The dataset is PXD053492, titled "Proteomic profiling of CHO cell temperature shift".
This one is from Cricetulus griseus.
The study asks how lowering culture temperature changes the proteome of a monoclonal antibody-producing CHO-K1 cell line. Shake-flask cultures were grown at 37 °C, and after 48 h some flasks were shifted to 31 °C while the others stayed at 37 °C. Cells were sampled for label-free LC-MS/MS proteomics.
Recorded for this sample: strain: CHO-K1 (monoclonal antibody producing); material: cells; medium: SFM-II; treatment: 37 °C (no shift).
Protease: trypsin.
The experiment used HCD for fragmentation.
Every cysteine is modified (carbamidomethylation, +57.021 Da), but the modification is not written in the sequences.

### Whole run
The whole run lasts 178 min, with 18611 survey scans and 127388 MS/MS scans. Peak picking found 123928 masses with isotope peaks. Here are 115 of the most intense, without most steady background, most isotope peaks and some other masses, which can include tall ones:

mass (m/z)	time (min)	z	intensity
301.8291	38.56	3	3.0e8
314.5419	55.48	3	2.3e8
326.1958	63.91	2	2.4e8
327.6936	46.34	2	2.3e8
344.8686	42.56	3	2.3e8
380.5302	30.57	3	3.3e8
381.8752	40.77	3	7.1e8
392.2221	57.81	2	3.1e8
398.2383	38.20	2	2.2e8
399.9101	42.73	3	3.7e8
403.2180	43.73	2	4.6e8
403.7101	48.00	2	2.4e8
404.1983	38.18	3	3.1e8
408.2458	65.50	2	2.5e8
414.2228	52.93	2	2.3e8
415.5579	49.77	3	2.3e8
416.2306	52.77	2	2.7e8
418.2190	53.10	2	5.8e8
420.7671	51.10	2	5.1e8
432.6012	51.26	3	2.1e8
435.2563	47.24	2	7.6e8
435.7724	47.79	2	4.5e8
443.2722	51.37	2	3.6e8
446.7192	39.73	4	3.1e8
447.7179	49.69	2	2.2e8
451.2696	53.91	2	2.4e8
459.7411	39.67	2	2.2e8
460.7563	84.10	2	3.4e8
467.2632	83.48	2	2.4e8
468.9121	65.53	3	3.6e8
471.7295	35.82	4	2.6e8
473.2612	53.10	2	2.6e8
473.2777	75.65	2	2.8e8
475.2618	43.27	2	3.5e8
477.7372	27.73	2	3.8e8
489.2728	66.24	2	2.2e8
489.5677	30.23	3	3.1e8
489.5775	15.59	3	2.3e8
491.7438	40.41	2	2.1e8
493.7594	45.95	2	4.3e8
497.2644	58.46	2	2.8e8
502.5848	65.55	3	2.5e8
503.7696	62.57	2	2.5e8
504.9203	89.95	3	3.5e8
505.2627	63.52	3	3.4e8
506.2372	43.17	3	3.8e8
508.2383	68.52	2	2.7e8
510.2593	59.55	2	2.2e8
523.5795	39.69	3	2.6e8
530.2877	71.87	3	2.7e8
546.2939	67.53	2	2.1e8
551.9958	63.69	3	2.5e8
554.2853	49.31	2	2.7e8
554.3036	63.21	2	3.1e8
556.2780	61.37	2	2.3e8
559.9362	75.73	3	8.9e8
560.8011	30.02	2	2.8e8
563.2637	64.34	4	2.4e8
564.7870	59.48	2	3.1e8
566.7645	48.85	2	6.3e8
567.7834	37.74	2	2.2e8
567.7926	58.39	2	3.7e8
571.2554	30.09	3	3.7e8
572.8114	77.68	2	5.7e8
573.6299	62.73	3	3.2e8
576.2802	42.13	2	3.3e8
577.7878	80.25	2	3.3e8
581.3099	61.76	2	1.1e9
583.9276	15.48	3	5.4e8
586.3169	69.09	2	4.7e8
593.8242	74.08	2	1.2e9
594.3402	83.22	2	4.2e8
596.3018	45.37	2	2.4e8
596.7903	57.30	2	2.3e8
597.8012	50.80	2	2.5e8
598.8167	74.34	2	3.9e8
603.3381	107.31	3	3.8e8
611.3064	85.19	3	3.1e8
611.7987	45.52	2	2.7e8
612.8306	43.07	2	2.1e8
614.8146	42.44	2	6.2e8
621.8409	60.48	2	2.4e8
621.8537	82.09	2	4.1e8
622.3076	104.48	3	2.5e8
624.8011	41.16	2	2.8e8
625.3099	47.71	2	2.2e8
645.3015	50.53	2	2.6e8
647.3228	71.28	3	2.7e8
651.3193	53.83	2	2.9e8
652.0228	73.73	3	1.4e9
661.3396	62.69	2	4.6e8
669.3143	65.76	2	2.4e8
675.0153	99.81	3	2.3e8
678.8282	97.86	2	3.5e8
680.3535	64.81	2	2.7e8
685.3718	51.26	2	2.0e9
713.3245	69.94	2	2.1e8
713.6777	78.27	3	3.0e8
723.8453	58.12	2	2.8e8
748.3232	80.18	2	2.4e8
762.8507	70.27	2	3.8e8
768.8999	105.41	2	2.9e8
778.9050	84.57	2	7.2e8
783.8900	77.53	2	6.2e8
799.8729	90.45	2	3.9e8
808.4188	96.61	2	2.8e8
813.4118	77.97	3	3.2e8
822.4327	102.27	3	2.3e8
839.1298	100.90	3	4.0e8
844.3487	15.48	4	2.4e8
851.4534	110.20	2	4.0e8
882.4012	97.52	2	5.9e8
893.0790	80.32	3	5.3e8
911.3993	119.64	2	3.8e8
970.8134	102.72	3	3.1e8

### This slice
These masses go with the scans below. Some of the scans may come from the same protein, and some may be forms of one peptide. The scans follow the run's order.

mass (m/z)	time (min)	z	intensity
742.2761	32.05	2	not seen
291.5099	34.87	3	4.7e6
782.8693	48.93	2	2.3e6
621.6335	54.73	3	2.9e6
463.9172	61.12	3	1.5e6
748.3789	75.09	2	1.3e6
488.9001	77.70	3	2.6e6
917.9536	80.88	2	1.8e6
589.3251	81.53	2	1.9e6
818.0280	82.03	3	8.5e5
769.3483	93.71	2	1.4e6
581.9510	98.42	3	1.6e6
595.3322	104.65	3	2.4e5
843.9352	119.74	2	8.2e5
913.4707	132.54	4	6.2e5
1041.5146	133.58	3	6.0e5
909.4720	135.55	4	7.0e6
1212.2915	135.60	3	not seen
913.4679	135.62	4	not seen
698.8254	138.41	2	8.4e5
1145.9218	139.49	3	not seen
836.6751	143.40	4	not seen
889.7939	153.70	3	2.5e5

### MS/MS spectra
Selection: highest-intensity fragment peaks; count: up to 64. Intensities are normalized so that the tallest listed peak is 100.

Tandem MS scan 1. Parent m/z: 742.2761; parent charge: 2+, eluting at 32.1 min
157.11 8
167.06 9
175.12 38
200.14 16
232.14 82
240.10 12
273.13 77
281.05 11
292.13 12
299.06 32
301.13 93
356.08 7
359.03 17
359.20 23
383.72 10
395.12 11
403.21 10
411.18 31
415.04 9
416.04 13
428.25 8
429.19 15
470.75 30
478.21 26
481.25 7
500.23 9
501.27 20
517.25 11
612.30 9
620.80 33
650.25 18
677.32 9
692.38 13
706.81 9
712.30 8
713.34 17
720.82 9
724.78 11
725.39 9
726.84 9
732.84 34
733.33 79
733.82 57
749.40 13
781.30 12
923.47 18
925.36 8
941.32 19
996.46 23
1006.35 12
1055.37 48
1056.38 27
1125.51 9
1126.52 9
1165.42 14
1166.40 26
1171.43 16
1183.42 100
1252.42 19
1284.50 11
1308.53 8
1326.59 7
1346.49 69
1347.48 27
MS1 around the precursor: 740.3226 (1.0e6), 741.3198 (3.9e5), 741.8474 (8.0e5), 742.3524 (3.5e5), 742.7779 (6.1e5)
Sequence: HYQNCMGDMDGR
Posterior probability: 99%
Peaks accounted for:
157.11	y1-H2O
175.12	y1
232.14	y2
273.13	a2
292.13	internal YQ
301.13	b2
411.18	b3-H2O
429.19	b3
478.21	y4
650.25	y6
781.30	y7
941.32	y8
1006.35	b8
1055.37	y9
1165.42	y10-H2O
1166.40	y10-NH3
1183.42	y10
1252.42	b10
1346.49	y11

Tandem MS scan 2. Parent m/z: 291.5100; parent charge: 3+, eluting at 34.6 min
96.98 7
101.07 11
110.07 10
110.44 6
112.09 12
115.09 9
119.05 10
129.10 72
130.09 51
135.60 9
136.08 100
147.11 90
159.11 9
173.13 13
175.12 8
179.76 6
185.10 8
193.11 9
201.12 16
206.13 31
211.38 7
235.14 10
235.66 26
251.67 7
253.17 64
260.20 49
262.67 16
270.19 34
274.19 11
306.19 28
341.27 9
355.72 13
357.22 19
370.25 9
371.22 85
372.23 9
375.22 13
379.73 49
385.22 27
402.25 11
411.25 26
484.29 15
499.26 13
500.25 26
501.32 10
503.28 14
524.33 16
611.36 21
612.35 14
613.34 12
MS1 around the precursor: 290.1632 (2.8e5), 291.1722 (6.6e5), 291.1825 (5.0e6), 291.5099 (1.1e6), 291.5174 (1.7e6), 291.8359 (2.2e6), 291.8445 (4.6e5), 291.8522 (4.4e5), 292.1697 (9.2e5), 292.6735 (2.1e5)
Sequence: IRDIDLK
Posterior probability: 95%
Peaks accounted for:
112.09	imm. R-NH3
129.10	y1-H2O
130.09	y1-NH3
135.60	b2²⁺
147.11	y1
193.11	b3²⁺
253.17	b2-NH3
260.20	y2
270.19	b2
357.22	a3
371.22	y6-H2O²⁺
375.22	y3
385.22	b3
500.25	internal RDID
613.34	b5

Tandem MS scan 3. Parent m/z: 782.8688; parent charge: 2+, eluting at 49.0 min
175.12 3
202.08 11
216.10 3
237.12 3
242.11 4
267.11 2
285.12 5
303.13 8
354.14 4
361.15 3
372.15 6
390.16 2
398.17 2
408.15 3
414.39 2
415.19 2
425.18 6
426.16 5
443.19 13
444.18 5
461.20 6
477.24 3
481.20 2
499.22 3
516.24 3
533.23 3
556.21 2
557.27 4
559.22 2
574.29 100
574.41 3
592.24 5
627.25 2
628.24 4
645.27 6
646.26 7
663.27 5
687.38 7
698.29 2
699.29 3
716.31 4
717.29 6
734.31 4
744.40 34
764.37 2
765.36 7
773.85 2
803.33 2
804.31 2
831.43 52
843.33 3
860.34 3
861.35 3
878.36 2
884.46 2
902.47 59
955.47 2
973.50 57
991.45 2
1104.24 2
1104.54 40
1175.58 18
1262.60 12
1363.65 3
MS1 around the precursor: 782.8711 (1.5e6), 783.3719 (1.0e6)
Sequence: SNTSAMAASGIPGGSTR
Posterior probability: 99%
Peaks accounted for:
175.12	y1
202.08	b2
216.10	internal NT
285.12	b3-H2O
303.13	b3
361.15	internal SAMA
372.15	b4-H2O
390.16	b4
443.19	b5-H2O
461.20	b5
477.24	y5
557.27	y6-NH3
574.29	y6
592.24	b6
645.27	b7-H2O
646.26	b7-NH3
663.27	b7
687.38	y7
716.31	b8-H2O
717.29	b8-NH3
734.31	b8
744.40	y8
803.33	b9-H2O
804.31	b9-NH3
831.43	y9
860.34	b10-H2O
878.36	b10
884.46	y10-H2O
902.47	y10
973.50	y11
991.45	b11
1104.54	y12
1175.58	y13
1262.60	y14
1363.65	y15

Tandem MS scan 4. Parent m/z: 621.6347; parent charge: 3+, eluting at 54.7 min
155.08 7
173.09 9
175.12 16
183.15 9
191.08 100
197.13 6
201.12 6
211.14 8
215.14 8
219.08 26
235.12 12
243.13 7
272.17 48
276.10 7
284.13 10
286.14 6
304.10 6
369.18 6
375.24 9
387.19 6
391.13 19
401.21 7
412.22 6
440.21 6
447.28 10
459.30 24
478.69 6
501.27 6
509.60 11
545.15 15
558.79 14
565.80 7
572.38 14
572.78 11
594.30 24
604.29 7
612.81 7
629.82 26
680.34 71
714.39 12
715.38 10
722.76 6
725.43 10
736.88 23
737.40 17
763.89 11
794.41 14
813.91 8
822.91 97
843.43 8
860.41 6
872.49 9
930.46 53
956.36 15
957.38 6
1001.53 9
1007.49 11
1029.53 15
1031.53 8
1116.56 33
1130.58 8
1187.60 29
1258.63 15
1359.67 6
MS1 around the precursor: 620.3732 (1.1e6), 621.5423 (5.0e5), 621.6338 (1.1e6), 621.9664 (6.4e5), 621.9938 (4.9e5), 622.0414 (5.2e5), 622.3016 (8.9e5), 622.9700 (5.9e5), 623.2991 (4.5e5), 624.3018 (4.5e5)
Sequence: SMGDITAASVSEANKEPR
Posterior probability: 99%
Peaks accounted for:
155.08	internal TA-H2O
173.09	internal TA
175.12	y1
191.08	a2
197.13	internal IT-H2O
215.14	internal IT
219.08	b2
272.17	y2
276.10	b3
286.14	internal GDI
304.10	internal MGD
387.19	internal GDIT
391.13	b4
401.21	y3
558.79	y10²⁺
594.30	y11²⁺
629.82	y12²⁺
680.34	y13²⁺
714.39	y6
736.88	y14²⁺
813.91	y16-H2O²⁺
822.91	y16²⁺
843.43	y7
930.46	y8
1029.53	y9
1116.56	y10
1187.60	y11
1258.63	y12
1359.67	y13

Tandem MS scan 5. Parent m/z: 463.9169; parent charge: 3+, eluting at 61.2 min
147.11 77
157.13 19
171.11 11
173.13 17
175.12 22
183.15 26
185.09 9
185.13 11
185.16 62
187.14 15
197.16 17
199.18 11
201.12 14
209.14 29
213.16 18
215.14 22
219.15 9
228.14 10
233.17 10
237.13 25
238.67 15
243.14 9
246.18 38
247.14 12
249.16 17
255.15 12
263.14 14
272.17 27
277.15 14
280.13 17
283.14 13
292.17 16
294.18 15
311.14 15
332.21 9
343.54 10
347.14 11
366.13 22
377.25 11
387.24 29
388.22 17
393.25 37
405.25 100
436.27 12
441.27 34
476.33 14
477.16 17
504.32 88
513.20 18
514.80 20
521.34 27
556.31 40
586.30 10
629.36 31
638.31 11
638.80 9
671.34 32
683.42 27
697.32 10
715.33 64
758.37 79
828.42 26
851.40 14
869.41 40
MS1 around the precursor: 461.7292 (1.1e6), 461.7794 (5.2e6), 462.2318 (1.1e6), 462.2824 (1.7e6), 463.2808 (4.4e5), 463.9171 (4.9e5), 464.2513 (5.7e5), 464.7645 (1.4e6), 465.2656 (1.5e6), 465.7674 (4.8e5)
Sequence: KYIVQSDYFVK
Posterior probability: 99%
Peaks accounted for:
147.11	y1
246.18	y2
292.17	b2
366.13	internal SDY
377.25	a3
387.24	b3-H2O
388.22	b3-NH3
393.25	y3
405.25	b3
476.33	a4
504.32	b4
513.20	internal SDYF
556.31	y4
671.34	y5
758.37	y6
869.41	y7-NH3

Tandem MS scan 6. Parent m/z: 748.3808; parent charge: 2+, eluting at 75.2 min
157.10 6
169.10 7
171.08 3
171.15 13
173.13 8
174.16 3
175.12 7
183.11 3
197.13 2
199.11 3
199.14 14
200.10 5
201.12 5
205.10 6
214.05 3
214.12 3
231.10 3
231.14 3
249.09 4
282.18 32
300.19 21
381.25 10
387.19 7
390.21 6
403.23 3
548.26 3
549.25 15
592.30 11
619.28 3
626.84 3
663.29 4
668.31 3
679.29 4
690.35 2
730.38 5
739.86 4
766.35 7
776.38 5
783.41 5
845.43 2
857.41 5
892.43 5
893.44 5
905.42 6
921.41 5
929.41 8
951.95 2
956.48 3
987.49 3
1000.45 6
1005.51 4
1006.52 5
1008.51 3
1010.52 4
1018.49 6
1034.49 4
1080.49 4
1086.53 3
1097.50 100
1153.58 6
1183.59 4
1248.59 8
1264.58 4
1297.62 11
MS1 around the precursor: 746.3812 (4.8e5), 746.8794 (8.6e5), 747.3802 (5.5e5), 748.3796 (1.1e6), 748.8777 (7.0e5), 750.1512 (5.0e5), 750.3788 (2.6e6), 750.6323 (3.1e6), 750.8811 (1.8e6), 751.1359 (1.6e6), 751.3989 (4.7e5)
Sequence: unassigned

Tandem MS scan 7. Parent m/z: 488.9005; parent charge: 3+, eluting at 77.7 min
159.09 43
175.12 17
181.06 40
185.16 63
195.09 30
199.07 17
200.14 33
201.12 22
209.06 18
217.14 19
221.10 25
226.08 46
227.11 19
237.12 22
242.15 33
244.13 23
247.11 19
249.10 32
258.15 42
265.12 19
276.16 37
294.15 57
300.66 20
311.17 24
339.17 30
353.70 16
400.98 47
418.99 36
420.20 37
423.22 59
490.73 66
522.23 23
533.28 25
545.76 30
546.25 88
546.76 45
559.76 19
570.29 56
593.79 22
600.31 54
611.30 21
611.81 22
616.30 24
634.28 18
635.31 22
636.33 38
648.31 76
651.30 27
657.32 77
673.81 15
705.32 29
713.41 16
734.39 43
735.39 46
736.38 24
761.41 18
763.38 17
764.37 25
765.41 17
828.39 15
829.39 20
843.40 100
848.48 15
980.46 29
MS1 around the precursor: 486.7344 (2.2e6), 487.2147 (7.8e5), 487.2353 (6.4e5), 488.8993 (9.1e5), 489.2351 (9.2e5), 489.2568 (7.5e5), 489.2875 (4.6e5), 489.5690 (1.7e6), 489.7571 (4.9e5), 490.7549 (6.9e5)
Sequence: ENLQHWSFFEK
Posterior probability: 99%
Peaks accounted for:
159.09	imm. W
226.08	b2-H2O
258.15	y2-H2O
276.16	y2
339.17	b3-H2O
423.22	y3
490.73	y7²⁺
545.76	y8-H2O²⁺
546.25	y8-NH3²⁺
570.29	y4
611.30	y9²⁺
657.32	y5
843.40	y6
980.46	y7

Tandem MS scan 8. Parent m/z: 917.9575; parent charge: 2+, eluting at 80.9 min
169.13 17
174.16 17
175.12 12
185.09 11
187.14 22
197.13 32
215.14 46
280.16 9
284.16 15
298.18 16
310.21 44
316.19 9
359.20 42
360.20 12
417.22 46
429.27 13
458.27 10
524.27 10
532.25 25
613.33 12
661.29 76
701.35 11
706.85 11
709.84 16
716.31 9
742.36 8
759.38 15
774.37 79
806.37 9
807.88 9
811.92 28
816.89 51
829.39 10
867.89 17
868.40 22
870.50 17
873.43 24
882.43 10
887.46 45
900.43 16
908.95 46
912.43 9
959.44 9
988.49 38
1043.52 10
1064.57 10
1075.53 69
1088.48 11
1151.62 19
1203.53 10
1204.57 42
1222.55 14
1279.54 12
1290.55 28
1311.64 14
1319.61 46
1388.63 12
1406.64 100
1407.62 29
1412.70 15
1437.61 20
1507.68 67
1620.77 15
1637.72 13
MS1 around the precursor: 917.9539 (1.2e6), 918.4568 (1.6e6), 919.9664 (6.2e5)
Sequence: LTLTSDESTLIEDGNAR
Posterior probability: 99%
Peaks accounted for:
175.12	y1
187.14	a2
197.13	b2-H2O
215.14	b2
298.18	internal TLT-H2O
310.21	b3-H2O
316.19	internal TLT
360.20	y3
417.22	y4
429.27	b4
532.25	y5
661.29	y6
742.36	b7-H2O
774.37	y7
829.39	b8-H2O
887.46	y8
908.95	p-H2O²⁺
988.49	y9
1043.52	b10-H2O
1075.53	y10
1204.57	y11
1319.61	y12
1388.63	y13-H2O
1406.64	y13
1507.68	y14
1620.77	y15
Likely co-fragmented peptide: VPSLFSDEEENEVPSR (2+, m/z 917.43): b3 284.16, y3 359.20, y4 458.27, y8 959.44, y9 1088.48, y12 1437.61, y14 1637.72

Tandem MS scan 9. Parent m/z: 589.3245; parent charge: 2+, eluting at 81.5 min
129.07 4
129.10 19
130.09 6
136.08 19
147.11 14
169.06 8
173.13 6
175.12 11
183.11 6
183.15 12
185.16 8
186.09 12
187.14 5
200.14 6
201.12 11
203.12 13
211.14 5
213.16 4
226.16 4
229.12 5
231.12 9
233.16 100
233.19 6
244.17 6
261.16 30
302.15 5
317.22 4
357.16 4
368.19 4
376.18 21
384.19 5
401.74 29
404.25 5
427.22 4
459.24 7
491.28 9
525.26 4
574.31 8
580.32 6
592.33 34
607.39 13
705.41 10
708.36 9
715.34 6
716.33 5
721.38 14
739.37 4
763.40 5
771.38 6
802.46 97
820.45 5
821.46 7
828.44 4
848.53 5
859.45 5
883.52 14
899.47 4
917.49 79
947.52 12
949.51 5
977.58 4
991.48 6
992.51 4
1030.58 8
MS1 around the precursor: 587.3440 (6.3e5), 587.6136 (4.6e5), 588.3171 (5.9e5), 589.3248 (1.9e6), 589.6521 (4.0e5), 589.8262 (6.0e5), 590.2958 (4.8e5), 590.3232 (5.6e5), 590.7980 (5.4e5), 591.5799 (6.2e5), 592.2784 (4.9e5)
Sequence: FLDPITSSGIK
Posterior probability: 99%
Peaks accounted for:
129.10	y1-H2O
130.09	y1-NH3
147.11	y1
183.15	internal PI-CO
201.12	internal LD-CO
211.14	internal PI
229.12	internal LD
233.16	a2
261.16	b2
317.22	y3
376.18	b3
401.74	y8²⁺
404.25	y4
427.22	internal DPIT
459.24	y9²⁺
491.28	y5
574.31	y6-H2O
580.32	p-H2O²⁺
592.33	y6
705.41	y7
802.46	y8
899.47	y9-H2O
917.49	y9
1030.58	y10

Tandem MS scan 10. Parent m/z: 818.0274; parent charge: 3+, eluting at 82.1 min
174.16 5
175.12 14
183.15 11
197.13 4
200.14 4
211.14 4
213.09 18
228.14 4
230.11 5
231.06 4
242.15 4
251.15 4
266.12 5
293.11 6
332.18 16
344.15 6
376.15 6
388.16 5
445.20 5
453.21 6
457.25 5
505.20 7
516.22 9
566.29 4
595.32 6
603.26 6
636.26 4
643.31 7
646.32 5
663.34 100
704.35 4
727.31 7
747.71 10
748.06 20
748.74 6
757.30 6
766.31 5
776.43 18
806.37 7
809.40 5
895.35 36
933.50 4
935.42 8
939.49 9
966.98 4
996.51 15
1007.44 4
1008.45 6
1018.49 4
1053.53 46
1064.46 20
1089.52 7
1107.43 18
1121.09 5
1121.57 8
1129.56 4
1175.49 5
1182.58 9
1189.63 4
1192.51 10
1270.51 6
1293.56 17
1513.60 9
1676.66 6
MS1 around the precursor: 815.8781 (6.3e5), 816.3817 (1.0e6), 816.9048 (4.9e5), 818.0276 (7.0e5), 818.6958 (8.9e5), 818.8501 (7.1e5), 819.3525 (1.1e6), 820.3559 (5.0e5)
Sequence: SYHQSYEPDYEGGYIPLYDR
Posterior probability: 99%
Peaks accounted for:
175.12	y1
183.15	internal IP-CO
211.14	internal IP
213.09	internal PD
266.12	internal HQ
293.11	internal YE
332.18	y5²⁺
376.15	internal PDY
388.16	b3
453.21	y3
505.20	internal YEPD
516.22	b4
566.29	y4
603.26	b5
646.32	y5-NH3
663.34	y5
757.30	b13²⁺
766.31	b6
776.43	y6
895.35	b7
939.49	y7
996.51	y8
1053.53	y9
1107.43	b9
1182.58	y10
1270.51	b10
1513.60	b13
1676.66	b14

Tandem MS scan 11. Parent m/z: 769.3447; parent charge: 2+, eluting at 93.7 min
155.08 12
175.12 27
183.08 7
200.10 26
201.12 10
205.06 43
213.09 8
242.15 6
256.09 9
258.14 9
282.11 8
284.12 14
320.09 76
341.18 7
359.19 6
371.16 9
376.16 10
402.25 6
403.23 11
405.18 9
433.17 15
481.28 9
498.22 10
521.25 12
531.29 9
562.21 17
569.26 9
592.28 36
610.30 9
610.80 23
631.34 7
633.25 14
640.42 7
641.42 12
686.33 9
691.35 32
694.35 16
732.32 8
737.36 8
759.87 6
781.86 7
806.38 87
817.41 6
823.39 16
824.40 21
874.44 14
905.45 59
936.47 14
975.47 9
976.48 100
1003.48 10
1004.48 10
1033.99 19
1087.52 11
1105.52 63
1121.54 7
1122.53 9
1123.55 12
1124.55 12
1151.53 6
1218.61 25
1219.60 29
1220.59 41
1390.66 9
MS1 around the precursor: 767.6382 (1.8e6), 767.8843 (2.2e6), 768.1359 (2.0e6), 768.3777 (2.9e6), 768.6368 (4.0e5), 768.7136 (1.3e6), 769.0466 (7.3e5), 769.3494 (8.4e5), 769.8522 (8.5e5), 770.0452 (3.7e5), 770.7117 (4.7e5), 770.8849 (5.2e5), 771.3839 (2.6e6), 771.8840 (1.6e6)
Sequence: M[Oxidation]GDLEAVDVAQW[Dioxidation]R
Posterior probability: 90%
Peaks accounted for:
175.12	y1
200.10	internal AQ
205.06	b2
256.09	b3-CH4SO
320.09	b3
376.16	y2-NH3
405.18	a4
433.17	b4
521.25	y3
562.21	b5
569.26	b6-CH4SO
592.28	y4
633.25	b6
691.35	y5
732.32	b7
806.38	y6
905.45	y7
976.48	y8
1087.52	y9-H2O
1105.52	y9
1218.61	y10
1219.60	y10 13C
1390.66	y12

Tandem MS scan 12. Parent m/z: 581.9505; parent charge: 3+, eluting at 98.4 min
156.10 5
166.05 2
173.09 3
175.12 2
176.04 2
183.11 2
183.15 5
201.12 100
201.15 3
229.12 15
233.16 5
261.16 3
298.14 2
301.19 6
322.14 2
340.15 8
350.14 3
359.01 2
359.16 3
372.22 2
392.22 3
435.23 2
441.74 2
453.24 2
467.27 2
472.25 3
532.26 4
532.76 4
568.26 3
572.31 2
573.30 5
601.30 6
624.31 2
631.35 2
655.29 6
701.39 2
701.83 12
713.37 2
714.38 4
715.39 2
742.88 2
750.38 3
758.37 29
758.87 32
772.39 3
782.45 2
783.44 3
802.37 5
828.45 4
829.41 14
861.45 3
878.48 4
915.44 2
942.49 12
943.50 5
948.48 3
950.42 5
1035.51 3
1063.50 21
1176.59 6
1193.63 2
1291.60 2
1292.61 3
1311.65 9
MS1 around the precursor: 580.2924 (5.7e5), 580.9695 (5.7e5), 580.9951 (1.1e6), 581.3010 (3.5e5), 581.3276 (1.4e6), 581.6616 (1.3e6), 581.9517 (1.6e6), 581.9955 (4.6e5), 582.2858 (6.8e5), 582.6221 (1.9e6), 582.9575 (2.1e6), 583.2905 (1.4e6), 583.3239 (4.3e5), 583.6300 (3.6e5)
Sequence: no peptide assigned

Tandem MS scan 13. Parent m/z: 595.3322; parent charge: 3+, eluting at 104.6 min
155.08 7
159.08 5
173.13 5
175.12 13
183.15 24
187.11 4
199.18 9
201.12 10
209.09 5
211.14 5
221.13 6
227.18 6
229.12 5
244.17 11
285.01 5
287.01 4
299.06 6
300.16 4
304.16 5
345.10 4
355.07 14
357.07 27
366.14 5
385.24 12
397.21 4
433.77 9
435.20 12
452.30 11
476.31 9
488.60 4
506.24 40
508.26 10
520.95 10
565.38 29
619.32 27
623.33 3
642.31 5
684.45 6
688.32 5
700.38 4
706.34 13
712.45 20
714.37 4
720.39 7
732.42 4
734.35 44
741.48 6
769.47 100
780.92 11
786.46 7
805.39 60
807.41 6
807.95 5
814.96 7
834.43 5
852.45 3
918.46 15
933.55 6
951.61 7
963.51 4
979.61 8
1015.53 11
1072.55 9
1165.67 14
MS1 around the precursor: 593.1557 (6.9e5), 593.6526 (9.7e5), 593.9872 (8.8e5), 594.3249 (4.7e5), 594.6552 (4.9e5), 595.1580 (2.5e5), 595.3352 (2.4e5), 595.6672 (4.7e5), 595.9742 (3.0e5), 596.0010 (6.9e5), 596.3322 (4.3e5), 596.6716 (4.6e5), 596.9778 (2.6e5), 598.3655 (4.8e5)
Sequence: RPVVLFGPIADIAMER
Posterior probability: 99%
Peaks accounted for:
155.08	internal GP
175.12	y1
183.15	internal PI-CO
201.12	internal DI-CO
211.14	internal PI
229.12	internal DI
300.16	internal IAD
304.16	y2
385.24	b7²⁺
397.21	internal PIAD
433.77	b8²⁺
435.20	y3
452.30	b4
506.24	y4
508.26	y9²⁺
565.38	b5
619.32	y5
684.45	a6
712.45	b6
734.35	y6
741.48	a7
769.47	b7
805.39	y7
918.46	y8
951.61	a9
979.61	b9
1015.53	y9
1072.55	y10
1165.67	b11

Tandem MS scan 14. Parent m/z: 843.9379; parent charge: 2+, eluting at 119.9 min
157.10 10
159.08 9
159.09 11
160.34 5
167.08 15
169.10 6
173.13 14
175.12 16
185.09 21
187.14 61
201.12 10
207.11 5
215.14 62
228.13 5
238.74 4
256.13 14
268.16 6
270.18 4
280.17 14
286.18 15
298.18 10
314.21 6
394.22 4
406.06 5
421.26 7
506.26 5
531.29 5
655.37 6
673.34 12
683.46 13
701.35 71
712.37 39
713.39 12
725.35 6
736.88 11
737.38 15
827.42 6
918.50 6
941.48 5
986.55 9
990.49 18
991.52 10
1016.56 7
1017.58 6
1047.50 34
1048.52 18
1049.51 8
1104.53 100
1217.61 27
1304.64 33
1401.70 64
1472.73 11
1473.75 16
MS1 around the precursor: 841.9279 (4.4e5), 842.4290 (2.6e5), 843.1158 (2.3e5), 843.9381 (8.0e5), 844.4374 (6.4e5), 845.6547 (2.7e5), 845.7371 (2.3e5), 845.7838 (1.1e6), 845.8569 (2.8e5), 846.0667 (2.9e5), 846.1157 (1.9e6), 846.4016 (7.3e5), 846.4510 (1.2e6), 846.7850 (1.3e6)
Sequence: TLAPSLGGFMGAYFVR
Posterior probability: 99%
Peaks accounted for:
157.10	internal PS-CO
167.08	internal PS-H2O
169.10	internal AP
173.13	internal SL-CO
175.12	y1
185.09	internal PS
187.14	a2
201.12	internal SL
215.14	b2
228.13	internal LGG
256.13	internal APS
268.16	b3-H2O
286.18	b3
298.18	internal PSL
421.26	y3
701.35	y13²⁺
712.37	y6
736.88	y14²⁺
737.38	y14²⁺ 13C
990.49	y8
1047.50	y9
1104.53	y10
1217.61	y11
1304.64	y12
1401.70	y13
1472.73	y14

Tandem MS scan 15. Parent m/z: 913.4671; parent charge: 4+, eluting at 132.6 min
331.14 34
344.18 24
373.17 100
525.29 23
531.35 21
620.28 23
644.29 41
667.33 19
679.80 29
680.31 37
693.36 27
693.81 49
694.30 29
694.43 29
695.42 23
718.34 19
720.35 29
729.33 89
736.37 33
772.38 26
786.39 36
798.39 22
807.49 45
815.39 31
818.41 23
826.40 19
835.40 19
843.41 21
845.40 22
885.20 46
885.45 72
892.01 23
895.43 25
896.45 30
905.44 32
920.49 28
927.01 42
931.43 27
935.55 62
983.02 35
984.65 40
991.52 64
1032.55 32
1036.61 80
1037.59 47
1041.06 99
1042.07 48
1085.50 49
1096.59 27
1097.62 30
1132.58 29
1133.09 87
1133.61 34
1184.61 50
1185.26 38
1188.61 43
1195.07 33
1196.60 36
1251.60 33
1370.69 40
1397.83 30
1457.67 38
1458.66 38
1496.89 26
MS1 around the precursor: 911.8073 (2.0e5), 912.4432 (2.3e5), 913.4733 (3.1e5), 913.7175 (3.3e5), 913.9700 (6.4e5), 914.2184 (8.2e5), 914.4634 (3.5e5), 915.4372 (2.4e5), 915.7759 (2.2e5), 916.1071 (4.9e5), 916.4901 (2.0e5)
Sequence: VSDDTVM[Oxidation]HLATAEALVEADKFQNLTQLYSLLAK
Posterior probability: 90%
Peaks accounted for:
373.17	internal ATAE
531.35	y5
620.28	b12-H2O²⁺
693.81	b13²⁺
694.43	y6
729.33	b14²⁺
807.49	y7
826.40	b16-H2O²⁺
835.40	b16²⁺
927.01	y16²⁺
935.55	y8
983.02	y17-NH3²⁺
991.52	y17²⁺
1032.55	y18-NH3²⁺
1036.61	y9
1041.06	y18²⁺
1085.50	b10
1097.62	y19²⁺
1184.61	y32³⁺
1251.60	b23²⁺
1457.67	b14
1458.66	b14 13C

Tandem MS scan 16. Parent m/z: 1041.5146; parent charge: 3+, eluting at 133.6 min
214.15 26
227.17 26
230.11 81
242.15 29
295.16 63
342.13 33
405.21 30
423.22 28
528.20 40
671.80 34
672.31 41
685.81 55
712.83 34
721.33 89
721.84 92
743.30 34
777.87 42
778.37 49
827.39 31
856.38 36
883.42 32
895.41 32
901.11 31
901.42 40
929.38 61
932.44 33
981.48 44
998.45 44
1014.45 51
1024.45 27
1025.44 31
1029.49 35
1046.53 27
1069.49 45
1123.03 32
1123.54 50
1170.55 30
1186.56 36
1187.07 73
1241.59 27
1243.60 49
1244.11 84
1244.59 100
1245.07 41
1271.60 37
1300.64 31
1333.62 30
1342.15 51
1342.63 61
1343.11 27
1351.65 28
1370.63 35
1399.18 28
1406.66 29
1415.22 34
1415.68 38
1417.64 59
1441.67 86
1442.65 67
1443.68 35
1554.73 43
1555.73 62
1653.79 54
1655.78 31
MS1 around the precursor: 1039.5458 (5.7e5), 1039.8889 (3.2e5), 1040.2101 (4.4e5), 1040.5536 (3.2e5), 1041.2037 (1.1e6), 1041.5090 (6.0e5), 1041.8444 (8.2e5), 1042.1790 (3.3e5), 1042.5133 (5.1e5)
Sequence: VSDDTVMHLATAEALVEADKFQNLTQLY
Posterior probability: 90%
Peaks accounted for:
295.16	y2
423.22	y3
685.81	b13²⁺
721.33	b14²⁺
721.84	b14²⁺ 13C
777.87	b15²⁺
778.37	b15²⁺ 13C
827.39	b16²⁺
998.45	b9
1069.49	b10
1170.55	b11
1186.56	b22²⁺
1241.59	b12
1243.60	b23²⁺
1244.11	b23²⁺ 13C
1342.15	b25-NH3²⁺
1370.63	b13
1441.67	b14
1554.73	b15
1555.73	b15 13C
1653.79	b16

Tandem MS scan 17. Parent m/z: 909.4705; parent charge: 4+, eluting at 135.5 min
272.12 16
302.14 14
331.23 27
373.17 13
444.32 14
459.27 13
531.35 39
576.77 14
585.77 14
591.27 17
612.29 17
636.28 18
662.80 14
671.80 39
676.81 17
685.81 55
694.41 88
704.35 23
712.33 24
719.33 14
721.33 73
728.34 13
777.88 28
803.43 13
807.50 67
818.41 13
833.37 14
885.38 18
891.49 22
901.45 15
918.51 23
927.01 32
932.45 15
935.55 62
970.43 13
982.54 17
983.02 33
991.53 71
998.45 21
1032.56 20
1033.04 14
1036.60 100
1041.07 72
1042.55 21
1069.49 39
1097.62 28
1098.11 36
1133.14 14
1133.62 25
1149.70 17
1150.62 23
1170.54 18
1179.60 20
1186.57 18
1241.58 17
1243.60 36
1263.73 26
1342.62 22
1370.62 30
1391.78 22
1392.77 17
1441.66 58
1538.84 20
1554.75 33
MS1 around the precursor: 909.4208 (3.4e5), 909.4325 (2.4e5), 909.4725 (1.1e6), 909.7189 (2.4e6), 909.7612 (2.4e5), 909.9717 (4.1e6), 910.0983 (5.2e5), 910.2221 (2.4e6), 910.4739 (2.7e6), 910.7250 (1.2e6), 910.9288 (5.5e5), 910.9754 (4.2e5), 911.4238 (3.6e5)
Relative to scan 15, this peptide measures about 15.99 Da lighter. Recurring here: that scan's y6, y7, y8, y9, y16²⁺, y17²⁺, y18²⁺ and y19²⁺. Shifted by that mass, divided by the ion's charge: scan 15's b10 to 1069.49, b13²⁺ to 685.81, b14 to 1441.66, b14²⁺ to 721.33, b23²⁺ to 1243.60.
Sequence: VSDDTVMHLATAEALVEADKFQNLTQLYSLLAK
Posterior probability: 99%
Peaks accounted for:
272.12	internal AEA
302.14	b3
331.23	y3
373.17	internal ATAE
444.32	y4
459.27	y8-H2O²⁺
531.35	y5
576.77	b11-H2O²⁺
585.77	b11²⁺
612.29	b12-H2O²⁺
676.81	b13-H2O²⁺
685.81	b13²⁺
694.41	y6
712.33	b14-H2O²⁺
721.33	b14²⁺
777.88	b15²⁺
807.50	y7
818.41	b16-H2O²⁺
885.38	b8
891.49	y15²⁺
927.01	y16²⁺
935.55	y8
983.02	y17-NH3²⁺
991.53	y17²⁺
998.45	b9
1032.56	y18-NH3²⁺
1036.60	y9
1041.07	y18²⁺
1069.49	b10
1097.62	y19²⁺
1133.14	y20²⁺
1149.70	y10
1170.54	b11
1186.57	b22²⁺
1241.58	b12
1243.60	b23²⁺
1263.73	y11
1342.62	a13
1370.62	b13
1391.78	y12
1441.66	b14
1538.84	y13
1554.75	b15

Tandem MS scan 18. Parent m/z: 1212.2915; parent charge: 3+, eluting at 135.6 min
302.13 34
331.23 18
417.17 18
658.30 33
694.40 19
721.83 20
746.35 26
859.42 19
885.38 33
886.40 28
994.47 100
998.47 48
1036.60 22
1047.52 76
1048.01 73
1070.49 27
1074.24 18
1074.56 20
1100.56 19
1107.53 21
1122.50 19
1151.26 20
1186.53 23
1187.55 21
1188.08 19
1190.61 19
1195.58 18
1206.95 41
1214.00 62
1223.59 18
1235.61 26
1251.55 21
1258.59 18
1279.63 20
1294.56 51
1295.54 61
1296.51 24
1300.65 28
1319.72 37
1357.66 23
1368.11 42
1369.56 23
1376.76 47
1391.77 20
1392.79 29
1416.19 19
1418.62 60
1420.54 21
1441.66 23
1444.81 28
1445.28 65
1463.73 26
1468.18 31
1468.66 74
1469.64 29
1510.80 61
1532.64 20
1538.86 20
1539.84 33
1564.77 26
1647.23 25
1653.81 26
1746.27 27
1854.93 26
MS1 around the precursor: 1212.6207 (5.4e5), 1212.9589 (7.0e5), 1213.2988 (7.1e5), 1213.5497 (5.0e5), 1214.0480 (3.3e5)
The same neutral mass as scan 17, at another charge and at about the same time. Shared peaks include scan 17's b3, b8, b9, b14, y3, y9, y12 and y13.
Sequence: VSDDTVMHLATAEALVEADKFQNLTQLYSLLAK
Posterior probability: 90%
Peaks accounted for:
302.13	b3
331.23	y3
417.17	b4
885.38	b8
998.47	b9
1036.60	y9
1223.59	b12-H2O
1391.77	y12
1441.66	b14
1538.86	y13
1653.81	b16

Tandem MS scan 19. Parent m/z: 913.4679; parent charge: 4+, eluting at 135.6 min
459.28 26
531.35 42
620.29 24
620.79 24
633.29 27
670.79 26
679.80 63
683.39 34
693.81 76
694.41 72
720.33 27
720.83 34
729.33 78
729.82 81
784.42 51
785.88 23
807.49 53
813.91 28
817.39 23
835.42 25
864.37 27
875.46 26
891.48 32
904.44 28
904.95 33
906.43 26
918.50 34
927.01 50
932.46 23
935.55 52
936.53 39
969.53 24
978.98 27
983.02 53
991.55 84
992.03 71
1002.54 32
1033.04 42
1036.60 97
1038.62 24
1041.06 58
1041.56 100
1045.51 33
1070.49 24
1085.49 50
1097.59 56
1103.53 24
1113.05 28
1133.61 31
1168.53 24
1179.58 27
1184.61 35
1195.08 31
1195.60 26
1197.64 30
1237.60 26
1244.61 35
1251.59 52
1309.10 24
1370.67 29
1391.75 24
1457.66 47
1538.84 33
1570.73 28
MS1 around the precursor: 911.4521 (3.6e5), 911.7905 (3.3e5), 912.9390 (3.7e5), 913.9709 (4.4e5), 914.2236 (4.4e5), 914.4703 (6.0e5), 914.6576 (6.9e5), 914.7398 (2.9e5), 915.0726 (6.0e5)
Same precursor as scan 15, but 3 min later. Recurring here: scan 15's y5, y7, y8, y9, y16²⁺, y18²⁺, y19²⁺ and y32³⁺.
Sequence: VSDDTVM[Oxidation]HLATAEALVEADKFQNLTQLYSLLAK
Posterior probability: 99%
Peaks accounted for:
459.28	y8-H2O²⁺
531.35	y5
620.29	b12-H2O²⁺
620.79	b12-H2O²⁺ 13C
693.81	b13²⁺
694.41	y6
720.33	b14-H2O²⁺
720.83	b14-H2O²⁺ 13C
729.33	b14²⁺
785.88	b15²⁺
807.49	y7
835.42	b16²⁺
891.48	y15²⁺
918.50	y16-NH3²⁺
927.01	y16²⁺
935.55	y8
983.02	y17-NH3²⁺
1036.60	y9
1041.06	y18²⁺
1041.56	y18²⁺ 13C
1085.49	b10
1097.59	y19²⁺
1168.53	b11-H2O
1184.61	y32³⁺
1197.64	y21²⁺
1251.59	b23²⁺
1457.66	b14
1538.84	y13
1570.73	b15

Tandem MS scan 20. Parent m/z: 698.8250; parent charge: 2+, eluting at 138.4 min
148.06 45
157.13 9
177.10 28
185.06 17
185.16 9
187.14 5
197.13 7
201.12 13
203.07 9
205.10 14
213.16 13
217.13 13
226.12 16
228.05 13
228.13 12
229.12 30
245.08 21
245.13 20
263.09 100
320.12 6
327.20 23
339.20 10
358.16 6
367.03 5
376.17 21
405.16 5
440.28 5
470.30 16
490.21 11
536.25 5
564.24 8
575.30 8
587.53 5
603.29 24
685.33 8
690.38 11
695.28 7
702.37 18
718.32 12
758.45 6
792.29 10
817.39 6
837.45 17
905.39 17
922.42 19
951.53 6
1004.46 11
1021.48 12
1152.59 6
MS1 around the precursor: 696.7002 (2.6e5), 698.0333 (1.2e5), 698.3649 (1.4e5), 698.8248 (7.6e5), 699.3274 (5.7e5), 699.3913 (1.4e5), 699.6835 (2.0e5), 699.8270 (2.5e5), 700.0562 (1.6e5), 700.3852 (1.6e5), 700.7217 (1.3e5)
Sequence: GFDPFMNLVIDE
Posterior probability: 99%
Peaks accounted for:
148.06	y1
177.10	a2
185.16	internal LV-CO
201.12	internal ID-CO
205.10	b2
213.16	internal LV
217.13	internal PF-CO
228.13	internal NL
229.12	internal ID
245.08	y2-H2O
245.13	internal PF
263.09	y2
320.12	b3
327.20	internal NLV
358.16	y3-H2O
376.17	y3
440.28	internal NLVI
490.21	internal PFMN
536.25	a5
564.24	b5
603.29	internal PFMNL
685.33	y6-NH3
695.28	b6
702.37	y6
905.39	b8-NH3
922.42	b8
1004.46	b9-NH3
1021.48	b9

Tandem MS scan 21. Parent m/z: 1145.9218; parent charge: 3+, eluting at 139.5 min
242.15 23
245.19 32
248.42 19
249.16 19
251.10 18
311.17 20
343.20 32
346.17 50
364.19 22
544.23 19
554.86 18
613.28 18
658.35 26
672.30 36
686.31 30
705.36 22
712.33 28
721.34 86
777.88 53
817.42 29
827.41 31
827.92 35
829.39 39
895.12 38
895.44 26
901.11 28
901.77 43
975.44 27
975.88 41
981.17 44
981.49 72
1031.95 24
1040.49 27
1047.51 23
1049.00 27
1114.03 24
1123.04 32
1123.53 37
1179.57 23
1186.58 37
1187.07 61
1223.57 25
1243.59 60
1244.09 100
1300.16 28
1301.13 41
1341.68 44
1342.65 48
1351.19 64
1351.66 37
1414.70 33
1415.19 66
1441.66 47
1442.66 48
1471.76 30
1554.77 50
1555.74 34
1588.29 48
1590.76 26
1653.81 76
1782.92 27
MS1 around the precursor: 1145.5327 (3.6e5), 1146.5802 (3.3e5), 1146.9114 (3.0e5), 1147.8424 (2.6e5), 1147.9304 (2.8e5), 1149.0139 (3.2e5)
Relative to scan 17, this peptide measures about 199.11 Da lighter. The peaks in common include that scan's b14, b14²⁺, b15, b15²⁺, b22²⁺ and b23²⁺.
Sequence: VSDDTVMHLATAEALVEADKFQNLTQLYSLL
Posterior probability: 90%
Peaks accounted for:
245.19	y2
343.20	internal LTQ
346.17	internal LYS-H2O
364.19	internal LYS
712.33	b14-H2O²⁺
721.34	b14²⁺
777.88	b15²⁺
827.41	b16²⁺
827.92	b16²⁺ 13C
1040.49	b20-NH3²⁺
1049.00	b20²⁺
1114.03	b21-NH3²⁺
1186.58	b22²⁺
1223.57	b12-H2O
1243.59	b23²⁺
1244.09	b23²⁺ 13C
1300.16	b24²⁺
1341.68	b25-H2O²⁺
1414.70	b26²⁺
1441.66	b14
1442.66	b14 13C
1554.77	b15
1653.81	b16
1782.92	y15

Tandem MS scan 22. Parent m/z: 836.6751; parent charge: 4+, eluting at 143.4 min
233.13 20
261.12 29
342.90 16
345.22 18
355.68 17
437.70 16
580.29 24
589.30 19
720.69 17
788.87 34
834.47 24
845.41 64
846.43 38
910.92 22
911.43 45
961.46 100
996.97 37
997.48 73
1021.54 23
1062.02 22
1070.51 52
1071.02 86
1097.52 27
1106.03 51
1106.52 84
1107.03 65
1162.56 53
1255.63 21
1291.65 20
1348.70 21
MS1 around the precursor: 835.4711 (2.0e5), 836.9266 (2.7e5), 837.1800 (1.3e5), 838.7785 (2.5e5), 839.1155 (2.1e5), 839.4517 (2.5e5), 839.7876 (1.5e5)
Sequence: LLYPYLAWLAFATMLNYYVWRDNPGHR
Posterior probability: 90%
Peaks accounted for:
233.13	internal YP-CO
261.12	internal YP
580.29	y5
788.87	y12²⁺
834.47	b7
845.41	y13²⁺
910.92	y14²⁺
961.46	y15²⁺
996.97	y16²⁺
1062.02	y17-NH3²⁺
1070.51	y17²⁺
1071.02	y17²⁺ 13C
1097.52	y18-NH3²⁺
1106.03	y18²⁺
1162.56	y19²⁺
1255.63	y20²⁺

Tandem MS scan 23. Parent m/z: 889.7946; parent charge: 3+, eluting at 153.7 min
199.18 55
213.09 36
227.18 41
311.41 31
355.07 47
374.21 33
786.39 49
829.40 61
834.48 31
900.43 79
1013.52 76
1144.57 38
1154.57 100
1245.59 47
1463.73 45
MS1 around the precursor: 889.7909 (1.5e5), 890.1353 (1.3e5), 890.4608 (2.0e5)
Sequence: LLYPYLAWLAFATMLNYYVWR
Posterior probability: 90%
Peaks accounted for:
199.18	a2
227.18	b2
374.21	internal LYP
786.39	y5
834.48	b7
900.43	y6
1013.52	y7
1144.57	y8
1245.59	y9
1463.73	y11

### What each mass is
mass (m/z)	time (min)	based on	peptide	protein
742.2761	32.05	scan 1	HYQNCMGDMDGR	Adprh
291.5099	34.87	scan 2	IRDIDLK	Serine/arginine-rich splicing factor 1 (A0A8C2L9D1)
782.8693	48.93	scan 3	SNTSAMAASGIPGGSTR	Tight junction protein 2 (A0A8C2MZK3)
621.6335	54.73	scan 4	SMGDITAASVSEANKEPR	Tight junction protein 2 (A0A8C2MZK3)
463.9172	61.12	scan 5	KYIVQSDYFVK	Adprh
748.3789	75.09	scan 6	unassigned	-
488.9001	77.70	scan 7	ENLQHWSFFEK	Adprh
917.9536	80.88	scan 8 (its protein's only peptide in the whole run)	LTLTSDESTLIEDGNAR	Serinc1 (rests on one peptide)
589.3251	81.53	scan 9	FLDPITSSGIK	Abhd12
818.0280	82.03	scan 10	SYHQSYEPDYEGGYIPLYDR	Tight junction protein 2 (A0A8C2MZK3)
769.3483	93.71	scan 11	M[Oxidation]GDLEAVDVAQW[Dioxidation]R	Adprh
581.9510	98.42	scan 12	unassigned	-
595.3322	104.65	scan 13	RPVVLFGPIADIAMER	Tight junction protein 2 (A0A8C2MZK3)
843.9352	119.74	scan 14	TLAPSLGGFMGAYFVR	Tspo
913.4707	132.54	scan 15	VSDDTVM[Oxidation]HLATAEALVEADKFQNLTQLYSLLAK	Adprh
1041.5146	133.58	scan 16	VSDDTVMHLATAEALVEADKFQNLTQLY	Adprh
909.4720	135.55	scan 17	VSDDTVMHLATAEALVEADKFQNLTQLYSLLAK	Adprh
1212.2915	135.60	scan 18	VSDDTVMHLATAEALVEADKFQNLTQLYSLLAK	Adprh
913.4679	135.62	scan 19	VSDDTVM[Oxidation]HLATAEALVEADKFQNLTQLYSLLAK	Adprh
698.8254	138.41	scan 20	GFDPFMNLVIDE	Small nuclear ribonucleoprotein G (G3HXK5)
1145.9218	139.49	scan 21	VSDDTVMHLATAEALVEADKFQNLTQLYSLL	Adprh
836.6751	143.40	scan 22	LLYPYLAWLAFATMLNYYVWRDNPGHR	Tspo
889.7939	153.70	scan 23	LLYPYLAWLAFATMLNYYVWR	Tspo

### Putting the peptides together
- Scans 1, 5, 7, 11, 15, 16, 17, 18, 19 and 21: 7 peptides of ADP-ribosylhydrolase ARH1 (Adprh, A0A3L7HTA8). These scans cover residues 45-102 and 209-230 of its 362 residues.
- Scans 3, 4, 10 and 13: 4 peptides of Tight junction protein 2 (LOC107976993, A0A8C2MZK3). These scans cover residues 248-267, 462-479, 732-747 and 1013-1029 of its 1184 residues.
- Scans 14, 22 and 23: 3 peptides of Translocator protein (Tspo, G3HXT9). These scans cover residues 12-27 and 136-162 of its 169 residues.